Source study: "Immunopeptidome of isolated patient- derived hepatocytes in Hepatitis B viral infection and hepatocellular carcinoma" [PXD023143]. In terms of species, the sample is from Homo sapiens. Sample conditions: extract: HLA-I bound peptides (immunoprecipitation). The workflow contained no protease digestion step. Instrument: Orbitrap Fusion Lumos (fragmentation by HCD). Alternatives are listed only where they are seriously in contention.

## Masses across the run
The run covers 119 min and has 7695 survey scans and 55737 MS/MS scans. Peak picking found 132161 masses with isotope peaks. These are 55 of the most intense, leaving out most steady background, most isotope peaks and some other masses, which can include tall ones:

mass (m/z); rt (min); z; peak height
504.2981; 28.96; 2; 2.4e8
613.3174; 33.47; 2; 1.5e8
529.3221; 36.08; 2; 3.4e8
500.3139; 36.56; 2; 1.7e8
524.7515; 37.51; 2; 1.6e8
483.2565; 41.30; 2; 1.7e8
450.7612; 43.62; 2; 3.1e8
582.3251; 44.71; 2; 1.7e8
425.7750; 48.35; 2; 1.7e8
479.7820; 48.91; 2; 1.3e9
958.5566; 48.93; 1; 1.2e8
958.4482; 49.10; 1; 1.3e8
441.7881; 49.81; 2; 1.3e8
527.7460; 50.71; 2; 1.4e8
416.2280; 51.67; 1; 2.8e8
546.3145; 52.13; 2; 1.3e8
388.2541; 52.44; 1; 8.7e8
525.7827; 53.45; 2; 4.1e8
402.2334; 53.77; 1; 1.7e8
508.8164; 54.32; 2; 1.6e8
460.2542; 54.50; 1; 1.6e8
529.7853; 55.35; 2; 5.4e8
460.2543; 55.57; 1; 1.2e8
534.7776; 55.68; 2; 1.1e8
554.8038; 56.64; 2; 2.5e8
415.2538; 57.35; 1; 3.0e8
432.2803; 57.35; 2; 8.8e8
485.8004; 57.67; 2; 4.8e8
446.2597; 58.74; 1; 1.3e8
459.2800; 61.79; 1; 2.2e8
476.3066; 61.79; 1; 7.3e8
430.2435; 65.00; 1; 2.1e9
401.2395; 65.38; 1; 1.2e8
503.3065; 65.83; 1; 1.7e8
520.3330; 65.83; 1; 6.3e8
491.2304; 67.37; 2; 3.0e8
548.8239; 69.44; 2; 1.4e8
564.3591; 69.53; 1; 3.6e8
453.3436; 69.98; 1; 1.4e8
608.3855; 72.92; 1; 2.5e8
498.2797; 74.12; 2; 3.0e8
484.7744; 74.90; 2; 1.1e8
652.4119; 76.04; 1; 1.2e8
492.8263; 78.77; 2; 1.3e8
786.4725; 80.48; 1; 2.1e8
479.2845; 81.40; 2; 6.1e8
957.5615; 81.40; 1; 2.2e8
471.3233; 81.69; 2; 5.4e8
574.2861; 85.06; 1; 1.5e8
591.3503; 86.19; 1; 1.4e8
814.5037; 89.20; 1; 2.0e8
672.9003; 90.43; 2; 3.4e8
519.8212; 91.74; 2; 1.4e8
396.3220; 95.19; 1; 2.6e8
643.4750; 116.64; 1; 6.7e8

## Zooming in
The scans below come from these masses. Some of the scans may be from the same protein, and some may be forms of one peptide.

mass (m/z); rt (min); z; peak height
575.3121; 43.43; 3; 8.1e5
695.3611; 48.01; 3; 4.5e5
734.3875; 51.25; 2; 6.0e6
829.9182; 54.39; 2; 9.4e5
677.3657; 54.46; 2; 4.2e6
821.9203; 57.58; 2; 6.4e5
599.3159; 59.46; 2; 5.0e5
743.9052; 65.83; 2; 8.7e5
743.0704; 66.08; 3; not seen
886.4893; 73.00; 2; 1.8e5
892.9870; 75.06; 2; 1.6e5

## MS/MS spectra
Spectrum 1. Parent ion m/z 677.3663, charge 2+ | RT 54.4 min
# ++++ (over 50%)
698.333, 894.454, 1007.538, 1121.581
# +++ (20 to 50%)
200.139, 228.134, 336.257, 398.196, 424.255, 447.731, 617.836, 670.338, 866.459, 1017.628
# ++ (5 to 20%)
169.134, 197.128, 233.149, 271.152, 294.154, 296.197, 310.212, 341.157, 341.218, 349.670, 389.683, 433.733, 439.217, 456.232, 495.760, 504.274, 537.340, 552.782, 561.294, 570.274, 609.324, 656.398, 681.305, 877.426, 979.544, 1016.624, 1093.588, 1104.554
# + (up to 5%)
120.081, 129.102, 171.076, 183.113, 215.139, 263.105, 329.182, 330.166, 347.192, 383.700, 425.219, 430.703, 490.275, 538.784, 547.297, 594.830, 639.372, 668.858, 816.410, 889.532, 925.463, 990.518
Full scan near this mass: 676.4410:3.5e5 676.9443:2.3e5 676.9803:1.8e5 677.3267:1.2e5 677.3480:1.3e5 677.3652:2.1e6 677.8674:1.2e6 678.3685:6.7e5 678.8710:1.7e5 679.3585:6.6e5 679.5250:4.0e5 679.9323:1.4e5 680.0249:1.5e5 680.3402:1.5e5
Explained peaks: y2+ 233.15; y3+ 347.19; y6+ 656.40; b2+ 271.15; b4+ 456.23; b5+ 570.27; b6+ 698.33; b6++ 349.67; b7++ 398.20; b8+ 894.45; b8++ 447.73; b9+ 1007.54; b9++ 504.27; b10+ 1121.58; b10++ 561.29; b11++ 617.84; y2-H2O+ 215.14; y3-H2O+ 329.18; y3-NH3+ 330.17; y6-NH3+ 639.37; b6-NH3+ 681.31; b6-NH3++ 341.16; b7-NH3++ 389.68; b8-NH3+ 877.43; b8-NH3++ 439.22; b9-NH3+ 990.52; b9-NH3++ 495.76; b10-NH3+ 1104.55; b10-NH3++ 552.78; b11-NH3++ 609.32; a6+ 670.34; a8+ 866.46; a9+ 979.54; a10+ 1093.59; prec-NH3++ 668.86; int(PV-CO) 169.13; int(PV) 197.13; int(LN-CO) 200.14; int(LN) 228.13; int(PVL) 310.21; int(LNI) 341.22; int(PVLN) 424.26; int(PVLNI) 537.34
Potential peptides:
- NRGQNQPVLNIT, 0.99
Protein: Carbamoyl-phosphate synthase [ammonia], mitochondrial (CPS1, P31327)

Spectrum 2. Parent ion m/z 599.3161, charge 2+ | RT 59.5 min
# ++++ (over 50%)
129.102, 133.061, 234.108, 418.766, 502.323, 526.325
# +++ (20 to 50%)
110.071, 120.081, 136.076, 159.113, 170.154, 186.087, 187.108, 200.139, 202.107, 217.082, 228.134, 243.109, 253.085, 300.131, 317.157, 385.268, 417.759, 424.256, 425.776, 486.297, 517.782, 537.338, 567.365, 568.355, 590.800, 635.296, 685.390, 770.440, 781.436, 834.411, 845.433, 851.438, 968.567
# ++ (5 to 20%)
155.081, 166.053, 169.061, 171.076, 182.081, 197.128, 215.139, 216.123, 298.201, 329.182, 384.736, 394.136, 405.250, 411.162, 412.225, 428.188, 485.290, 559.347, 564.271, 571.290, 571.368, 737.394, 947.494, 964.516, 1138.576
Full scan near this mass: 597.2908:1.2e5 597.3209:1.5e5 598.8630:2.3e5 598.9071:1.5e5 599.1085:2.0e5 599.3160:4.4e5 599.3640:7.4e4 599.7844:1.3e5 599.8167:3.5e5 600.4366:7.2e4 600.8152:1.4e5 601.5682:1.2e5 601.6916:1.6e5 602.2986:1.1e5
Explained peaks: y1+ 133.06; y2+ 234.11; y7+ 770.44; b2+ 186.09; b3+ 300.13; b4+ 428.19; b7+ 737.39; b8+ 851.44; b9+ 964.52; y2-NH3+ 217.08; y3-H2O+ 329.18; b2-NH3+ 169.06; b4-NH3+ 411.16; b8-NH3+ 834.41; b9-NH3+ 947.49; prec-NH3++ 590.80; int(PVLN) 424.26; int(PVLNI) 537.34
Potential peptides:
- GQNQPVLNITN, 0.99
Protein: Carbamoyl-phosphate synthase [ammonia], mitochondrial (CPS1, P31327)

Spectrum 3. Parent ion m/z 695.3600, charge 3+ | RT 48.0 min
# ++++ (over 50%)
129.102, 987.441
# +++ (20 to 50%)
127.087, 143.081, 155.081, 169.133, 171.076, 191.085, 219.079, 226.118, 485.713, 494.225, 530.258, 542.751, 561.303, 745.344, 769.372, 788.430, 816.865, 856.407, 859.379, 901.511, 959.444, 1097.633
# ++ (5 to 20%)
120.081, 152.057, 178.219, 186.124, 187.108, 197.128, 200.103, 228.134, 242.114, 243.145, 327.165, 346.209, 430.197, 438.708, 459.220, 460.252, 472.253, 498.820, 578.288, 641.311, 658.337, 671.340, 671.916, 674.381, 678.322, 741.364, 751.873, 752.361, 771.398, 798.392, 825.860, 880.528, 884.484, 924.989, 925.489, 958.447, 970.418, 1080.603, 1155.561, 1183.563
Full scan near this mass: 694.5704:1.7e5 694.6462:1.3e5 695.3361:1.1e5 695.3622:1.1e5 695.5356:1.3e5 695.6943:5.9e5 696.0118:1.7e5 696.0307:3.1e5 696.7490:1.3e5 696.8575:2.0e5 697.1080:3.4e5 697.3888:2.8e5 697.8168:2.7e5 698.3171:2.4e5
Explained peaks: y3+ 346.21; y4+ 460.25; y5+ 561.30; y6+ 674.38; y7+ 788.43; y8+ 901.51; y10+ 1097.63; b2+ 219.08; b7+ 745.34; b8+ 859.38; b8++ 430.20; b9+ 987.44; b9++ 494.23; b10++ 542.75; b11+ 1183.56; y2-H2O+ 200.10; y7-NH3+ 771.40; y8-NH3+ 884.48; y10-NH3+ 1080.60; b9-NH3+ 970.42; b9-NH3++ 485.71; b17-H2O++ 924.99; a2+ 191.09; a9+ 959.44; int(PV-CO) 169.13; int(PV) 197.13; int(QP) 226.12; int(LN) 228.13; int(NK) 243.15; int(TNKQ) 472.25; b17-H2O++ isotope 925.49
Potential peptides:
- SMANRGQNQPVLNITNKQA, 0.99
Protein: Carbamoyl-phosphate synthase [ammonia], mitochondrial (CPS1, P31327)

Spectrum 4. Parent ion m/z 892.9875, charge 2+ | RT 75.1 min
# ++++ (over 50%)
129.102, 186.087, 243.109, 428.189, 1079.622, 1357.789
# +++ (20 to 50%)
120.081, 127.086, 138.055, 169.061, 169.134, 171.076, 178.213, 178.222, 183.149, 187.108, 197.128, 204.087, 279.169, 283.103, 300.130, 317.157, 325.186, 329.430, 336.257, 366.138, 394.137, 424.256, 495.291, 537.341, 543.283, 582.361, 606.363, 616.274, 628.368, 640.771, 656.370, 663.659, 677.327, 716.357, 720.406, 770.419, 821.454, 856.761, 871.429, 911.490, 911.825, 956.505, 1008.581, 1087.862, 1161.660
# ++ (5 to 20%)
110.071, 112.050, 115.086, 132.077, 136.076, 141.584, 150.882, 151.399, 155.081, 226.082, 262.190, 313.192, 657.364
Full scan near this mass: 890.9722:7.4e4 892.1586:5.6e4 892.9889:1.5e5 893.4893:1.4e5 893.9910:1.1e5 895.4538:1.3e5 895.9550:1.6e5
Against scan 2, this peptide measures about 587.34 Da heavier. Shared peaks include that scan's b2+, b3+ and b4+. Shifted by that mass: that scan's y1+ to 720.41 (y6+ here), y2+ to 821.45 (y7+ here), y7+ to 1357.79 (y12+ here).
Explained peaks: y2+ 279.17; y5+ 606.36; y6+ 720.41; y7+ 821.45; y10+ 1161.66; y12+ 1357.79; b2+ 186.09; b3+ 300.13; b4+ 428.19; b2-NH3+ 169.06; b3-NH3+ 283.10; int(QPV) 325.19; int(PVLN) 424.26; int(PVLNI) 537.34; imm. F 120.08
Potential peptides:
- GQNQPVLNITNKQAFI, 0.99
Protein: Carbamoyl-phosphate synthase [ammonia], mitochondrial (CPS1, P31327)

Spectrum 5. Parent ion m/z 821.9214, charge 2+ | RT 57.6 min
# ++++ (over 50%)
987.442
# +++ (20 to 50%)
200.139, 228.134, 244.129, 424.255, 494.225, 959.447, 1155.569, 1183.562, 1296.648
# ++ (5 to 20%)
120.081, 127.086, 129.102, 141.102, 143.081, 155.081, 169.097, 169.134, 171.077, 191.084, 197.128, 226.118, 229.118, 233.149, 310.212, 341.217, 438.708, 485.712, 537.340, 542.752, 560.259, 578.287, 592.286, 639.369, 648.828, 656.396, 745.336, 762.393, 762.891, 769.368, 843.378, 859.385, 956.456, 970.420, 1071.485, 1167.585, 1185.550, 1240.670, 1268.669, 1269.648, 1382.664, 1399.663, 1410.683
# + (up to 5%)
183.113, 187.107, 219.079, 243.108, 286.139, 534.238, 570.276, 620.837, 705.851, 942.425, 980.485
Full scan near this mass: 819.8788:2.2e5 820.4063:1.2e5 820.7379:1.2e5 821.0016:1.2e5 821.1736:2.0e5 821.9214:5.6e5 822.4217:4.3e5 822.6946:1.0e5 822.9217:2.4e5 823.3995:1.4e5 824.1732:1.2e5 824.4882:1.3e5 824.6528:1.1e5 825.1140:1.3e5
Compared with scan 1, this peptide measures about 289.11 Da heavier. The peaks in common include that scan's y2+ and y6+. Moved by the same mass, divided by the ion's charge: scan 1's b2+ to 560.26 (b5+ here), b4+ to 745.34 (b7+ here), b5+ to 859.39 (b8+ here), b6+ to 987.44 (b9+ here), b6++ to 494.23 (b9++ here).
Explained peaks: y2+ 233.15; y6+ 656.40; b2+ 219.08; b5+ 560.26; b7+ 745.34; b8+ 859.39; b9+ 987.44; b9++ 494.23; b10++ 542.75; b11+ 1183.56; b11++ 592.29; b12+ 1296.65; b12++ 648.83; b13+ 1410.68; b13++ 705.85; b14++ 762.39; y6-NH3+ 639.37; b9-NH3+ 970.42; b9-NH3++ 485.71; b10-NH3++ 534.24; a2+ 191.08; a9+ 959.45; a11+ 1155.57; int(PVL) 310.21; int(LNI) 341.22; int(PVLN) 424.26; int(PVLNI) 537.34; b14++ isotope 762.89
Potential peptides:
- SMANRGQNQPVLNIT, 0.99
Protein: Carbamoyl-phosphate synthase [ammonia], mitochondrial (CPS1, P31327)
Likely interfering peptide: TAQNHGYALDNTLPAG, charge 2, m/z 821.90; its peaks: y3+ 244.13; b8+ 843.38; b9+ 956.46; b10+ 1071.49; b13+ 1399.66

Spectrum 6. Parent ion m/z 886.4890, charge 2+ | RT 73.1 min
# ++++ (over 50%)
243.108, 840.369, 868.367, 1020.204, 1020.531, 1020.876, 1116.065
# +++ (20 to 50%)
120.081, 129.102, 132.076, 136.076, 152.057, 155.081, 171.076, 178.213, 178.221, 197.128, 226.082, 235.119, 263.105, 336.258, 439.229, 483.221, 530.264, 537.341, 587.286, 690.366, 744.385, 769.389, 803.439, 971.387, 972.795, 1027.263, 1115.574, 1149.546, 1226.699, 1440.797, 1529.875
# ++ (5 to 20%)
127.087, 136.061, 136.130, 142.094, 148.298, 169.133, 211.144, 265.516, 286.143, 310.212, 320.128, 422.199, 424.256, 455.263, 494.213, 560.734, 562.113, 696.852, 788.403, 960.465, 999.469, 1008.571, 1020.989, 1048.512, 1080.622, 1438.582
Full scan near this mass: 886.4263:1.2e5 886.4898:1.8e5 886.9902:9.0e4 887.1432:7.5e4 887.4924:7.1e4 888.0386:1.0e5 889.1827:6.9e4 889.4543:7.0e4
Explained peaks: y9+ 1020.53; b2+ 197.13; b3+ 310.21; b4+ 424.26; b5+ 537.34; b9+ 1008.57; b11+ 1226.70; b13+ 1440.80; y2-H2O+ 243.11; a2+ 169.13; imm. F 120.08
Potential peptides:
- PVLNITNKQAFITAQN, 0.99
Protein: Carbamoyl-phosphate synthase [ammonia], mitochondrial (CPS1, P31327)

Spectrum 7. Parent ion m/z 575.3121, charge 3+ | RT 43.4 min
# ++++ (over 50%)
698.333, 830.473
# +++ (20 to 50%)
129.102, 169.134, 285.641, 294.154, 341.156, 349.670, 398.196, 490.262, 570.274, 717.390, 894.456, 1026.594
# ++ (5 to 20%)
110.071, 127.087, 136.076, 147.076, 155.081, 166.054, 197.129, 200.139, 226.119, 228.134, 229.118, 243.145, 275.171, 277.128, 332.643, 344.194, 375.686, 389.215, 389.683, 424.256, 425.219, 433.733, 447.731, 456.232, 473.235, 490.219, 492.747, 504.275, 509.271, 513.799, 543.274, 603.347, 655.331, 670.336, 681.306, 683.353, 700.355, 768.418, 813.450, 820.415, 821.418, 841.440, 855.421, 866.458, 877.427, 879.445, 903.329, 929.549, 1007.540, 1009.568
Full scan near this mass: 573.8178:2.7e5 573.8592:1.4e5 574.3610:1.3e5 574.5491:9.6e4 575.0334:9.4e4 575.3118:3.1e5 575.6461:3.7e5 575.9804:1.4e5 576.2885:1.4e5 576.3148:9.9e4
Compared with scan 1, this peptide measures about 370.20 Da heavier. Recurring here: scan 1's b5+, b6+, b6++, b7++, b8+, b8++, b9+ and b9++. Moved by the same mass: that scan's y2+ to 603.35 (y5+ here), y3+ to 717.39 (y6+ here), y6+ to 1026.59 (y9+ here).
Explained peaks: y1+ 147.08; y2+ 275.17; y3+ 389.22; y4+ 490.26; y5+ 603.35; y6+ 717.39; y7+ 830.47; y8+ 929.55; y9+ 1026.59; y9++ 513.80; b4+ 456.23; b5+ 570.27; b5++ 285.64; b6+ 698.33; b6++ 349.67; b7++ 398.20; b8+ 894.46; b8++ 447.73; b9+ 1007.54; b9++ 504.28; y4-NH3+ 473.24; y7-NH3+ 813.45; y9-NH3+ 1009.57; b5-NH3++ 277.13; b6-NH3+ 681.31; b6-NH3++ 341.16; b7-NH3++ 389.68; b8-NH3+ 877.43; a6+ 670.34; a8+ 866.46; int(PV-CO) 169.13; int(PV) 197.13; int(LN-CO) 200.14; int(QP) 226.12; int(LN) 228.13; int(NK) 243.15; int(TNK) 344.19; int(PVLN) 424.26
Potential peptides:
- NRGQNQPVLNITNKQ, 0.99
Protein: Carbamoyl-phosphate synthase [ammonia], mitochondrial (CPS1, P31327)

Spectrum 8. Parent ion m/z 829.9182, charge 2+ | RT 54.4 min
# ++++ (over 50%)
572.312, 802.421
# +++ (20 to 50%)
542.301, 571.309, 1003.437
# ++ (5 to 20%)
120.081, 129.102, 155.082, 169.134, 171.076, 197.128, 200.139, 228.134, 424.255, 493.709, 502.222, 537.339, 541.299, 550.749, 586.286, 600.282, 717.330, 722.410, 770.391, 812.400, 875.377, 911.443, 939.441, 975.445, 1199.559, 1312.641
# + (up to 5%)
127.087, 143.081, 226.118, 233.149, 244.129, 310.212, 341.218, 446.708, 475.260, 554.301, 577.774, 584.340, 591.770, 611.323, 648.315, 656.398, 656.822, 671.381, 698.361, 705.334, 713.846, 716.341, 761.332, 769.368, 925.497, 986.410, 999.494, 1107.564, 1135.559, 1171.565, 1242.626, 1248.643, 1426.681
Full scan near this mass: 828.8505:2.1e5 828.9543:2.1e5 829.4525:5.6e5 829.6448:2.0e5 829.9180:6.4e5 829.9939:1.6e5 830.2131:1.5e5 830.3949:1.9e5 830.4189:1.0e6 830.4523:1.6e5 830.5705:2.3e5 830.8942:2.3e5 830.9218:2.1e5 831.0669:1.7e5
Against scan 5, the neutral mass is about 15.99 Da heavier. Shared peaks include that scan's y2+ and y6+. Shifted by that mass, divided by the ion's charge: that scan's b7+ to 761.33, b8+ to 875.38, b9+ to 1003.44, b9++ to 502.22, b10++ to 550.75.
Explained peaks: y2+ 233.15; y6+ 656.40; b7+ 761.33; b8+ 875.38; b9+ 1003.44; b9++ 502.22; b10++ 550.75; b11+ 1199.56; b11++ 600.28; b12+ 1312.64; b12++ 656.82; b13+ 1426.68; b13++ 713.85; b14++ 770.39; b2-CH4SO+ 171.08; b9-CH4SO+ 939.44; b9-NH3+ 986.41; b9-NH3++ 493.71; b11-CH4SO+ 1135.56; b11-NH3++ 591.77; b12-CH4SO+ 1248.64; b12-NH3++ 648.32; b13-NH3++ 705.33; a9+ 975.45; a11+ 1171.57; int(PVL) 310.21; int(LNI) 341.22; int(PVLN) 424.26; int(PVLNI) 537.34
Potential peptides:
- SM(+15.99)ANRGQNQPVLNIT, 0.98
Protein: Carbamoyl-phosphate synthase [ammonia], mitochondrial (CPS1, P31327)

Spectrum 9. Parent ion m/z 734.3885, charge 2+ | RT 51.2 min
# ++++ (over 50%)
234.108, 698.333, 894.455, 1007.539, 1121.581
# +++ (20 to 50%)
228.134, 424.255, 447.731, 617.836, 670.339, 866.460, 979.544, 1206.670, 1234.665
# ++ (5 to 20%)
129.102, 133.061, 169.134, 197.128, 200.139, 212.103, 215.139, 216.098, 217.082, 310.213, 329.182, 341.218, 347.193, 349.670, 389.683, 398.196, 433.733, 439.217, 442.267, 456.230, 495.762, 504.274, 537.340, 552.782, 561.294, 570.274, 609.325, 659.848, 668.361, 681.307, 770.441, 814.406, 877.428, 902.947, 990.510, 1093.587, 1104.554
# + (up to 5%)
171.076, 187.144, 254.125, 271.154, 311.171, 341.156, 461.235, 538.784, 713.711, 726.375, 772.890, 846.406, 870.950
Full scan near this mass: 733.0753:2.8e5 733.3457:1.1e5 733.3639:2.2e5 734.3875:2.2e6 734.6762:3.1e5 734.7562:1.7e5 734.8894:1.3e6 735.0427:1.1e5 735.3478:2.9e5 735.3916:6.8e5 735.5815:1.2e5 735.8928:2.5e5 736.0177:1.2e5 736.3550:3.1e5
Against scan 1, this peptide measures about 114.04 Da heavier. Shared peaks include scan 1's b7++, b8+, b8++, b9+, b9++, b10+, b10++ and b11++. Moved by the same mass: scan 1's y2+ to 347.19 (y3+ here), y3+ to 461.24 (y4+ here), y6+ to 770.44 (y7+ here).
Explained peaks: y1+ 133.06; y2+ 234.11; y3+ 347.19; y4+ 461.24; y7+ 770.44; b2+ 271.15; b4+ 456.23; b5+ 570.27; b6+ 698.33; b6++ 349.67; b7++ 398.20; b8+ 894.46; b8++ 447.73; b9+ 1007.54; b9++ 504.27; b10+ 1121.58; b10++ 561.29; b11+ 1234.67; b11++ 617.84; b12++ 668.36; y2-H2O+ 216.10; y2-NH3+ 217.08; y3-H2O+ 329.18; b2-NH3+ 254.13; b6-NH3+ 681.31; b6-NH3++ 341.16; b7-NH3++ 389.68; b8-NH3+ 877.43; b8-NH3++ 439.22; b9-NH3+ 990.51; b9-NH3++ 495.76; b10-NH3+ 1104.55; b10-NH3++ 552.78; b11-NH3++ 609.33; b12-NH3++ 659.85; a6+ 670.34; a8+ 866.46; a9+ 979.54; a10+ 1093.59; a11+ 1206.67; int(PV-CO) 169.13; int(IT-CO) 187.14; int(PV) 197.13; int(LN-CO) 200.14; int(IT) 215.14; int(LN) 228.13; int(PVL) 310.21; int(LNI) 341.22; int(PVLN) 424.26; int(LNIT) 442.27; int(PVLNI) 537.34
Potential peptides:
- NRGQNQPVLNITN, 0.99
Protein: Carbamoyl-phosphate synthase [ammonia], mitochondrial (CPS1, P31327)

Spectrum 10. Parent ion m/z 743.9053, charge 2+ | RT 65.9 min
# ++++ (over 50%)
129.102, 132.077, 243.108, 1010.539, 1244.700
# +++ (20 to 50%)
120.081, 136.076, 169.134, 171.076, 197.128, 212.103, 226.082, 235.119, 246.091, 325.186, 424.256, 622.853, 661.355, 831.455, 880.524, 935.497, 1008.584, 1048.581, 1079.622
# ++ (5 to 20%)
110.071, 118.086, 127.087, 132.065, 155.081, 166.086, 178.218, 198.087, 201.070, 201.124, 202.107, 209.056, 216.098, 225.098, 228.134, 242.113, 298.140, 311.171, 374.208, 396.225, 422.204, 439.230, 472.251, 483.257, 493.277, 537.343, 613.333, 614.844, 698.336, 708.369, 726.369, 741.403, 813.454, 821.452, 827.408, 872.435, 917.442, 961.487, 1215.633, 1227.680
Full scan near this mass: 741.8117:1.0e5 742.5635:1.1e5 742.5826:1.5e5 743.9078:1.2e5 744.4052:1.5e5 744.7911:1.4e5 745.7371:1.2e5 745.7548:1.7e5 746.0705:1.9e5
Explained peaks: y1+ 166.09; y4+ 493.28; y6+ 708.37; y7+ 821.45; y8+ 935.50; y9+ 1048.58; y11+ 1244.70; y11++ 622.85; b2+ 243.11; b4+ 439.23; y11-NH3+ 1227.68; b2-H2O+ 225.10; b2-NH3+ 226.08; b4-NH3+ 422.20; int(QPV) 325.19; int(PVLN) 424.26; int(TNKQ) 472.25; int(PVLNI) 537.34; imm. F 120.08
Potential peptides:
- NQPVLNITNKQAF, 0.99
Protein: Carbamoyl-phosphate synthase [ammonia], mitochondrial (CPS1, P31327)

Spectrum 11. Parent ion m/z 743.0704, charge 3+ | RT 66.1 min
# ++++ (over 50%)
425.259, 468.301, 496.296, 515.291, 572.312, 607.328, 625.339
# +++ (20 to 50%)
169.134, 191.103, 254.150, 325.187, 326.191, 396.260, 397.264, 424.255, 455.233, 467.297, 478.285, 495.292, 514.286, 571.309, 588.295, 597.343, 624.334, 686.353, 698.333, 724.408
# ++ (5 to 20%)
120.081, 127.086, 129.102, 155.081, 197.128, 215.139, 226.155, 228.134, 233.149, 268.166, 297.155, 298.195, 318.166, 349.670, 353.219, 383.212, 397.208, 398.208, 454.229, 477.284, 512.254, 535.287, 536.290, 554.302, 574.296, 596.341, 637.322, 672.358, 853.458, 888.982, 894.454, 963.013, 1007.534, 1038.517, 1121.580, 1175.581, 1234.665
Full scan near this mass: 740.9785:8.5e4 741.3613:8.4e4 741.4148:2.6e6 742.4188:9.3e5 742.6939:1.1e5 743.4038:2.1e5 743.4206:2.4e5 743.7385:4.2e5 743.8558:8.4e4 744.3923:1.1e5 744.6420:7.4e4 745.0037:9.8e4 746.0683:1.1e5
Compared with scan 7, the neutral mass is about 503.27 Da heavier. The peaks in common include scan 7's b6+, b6++, b8+ and b9+.
Explained peaks: y2+ 191.10; b6+ 698.33; b6++ 349.67; b8+ 894.45; b9+ 1007.53; b10+ 1121.58; b11+ 1234.67; b15++ 853.46; b16++ 888.98; imm. F 120.08
Potential peptides:
- NRGQNQPVLNITNKQAFITA, 0.90
Protein: Carbamoyl-phosphate synthase [ammonia], mitochondrial (CPS1, P31327)

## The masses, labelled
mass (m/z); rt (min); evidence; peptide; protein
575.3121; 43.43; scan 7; NRGQNQPVLNITNKQ; CPS1
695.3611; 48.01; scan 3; SMANRGQNQPVLNITNKQA; CPS1
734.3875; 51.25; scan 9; NRGQNQPVLNITN; CPS1
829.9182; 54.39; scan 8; SM(+15.99)ANRGQNQPVLNIT; CPS1
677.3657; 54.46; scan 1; NRGQNQPVLNIT; CPS1
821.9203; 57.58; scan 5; SMANRGQNQPVLNIT; CPS1
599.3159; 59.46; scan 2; GQNQPVLNITN; CPS1
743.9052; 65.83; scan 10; NQPVLNITNKQAF; CPS1
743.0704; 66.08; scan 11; NRGQNQPVLNITNKQAFITA; CPS1
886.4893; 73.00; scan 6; PVLNITNKQAFITAQN; CPS1
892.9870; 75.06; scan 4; GQNQPVLNITNKQAFI; CPS1

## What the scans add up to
- Scans 1, 2, 3, 4, 5, 6, 7, 8, 9, 10 and 11: 10 peptides of Carbamoyl-phosphate synthase [ammonia], mitochondrial (CPS1, P31327). These scans cover residues 312-336 of its 1500 residues.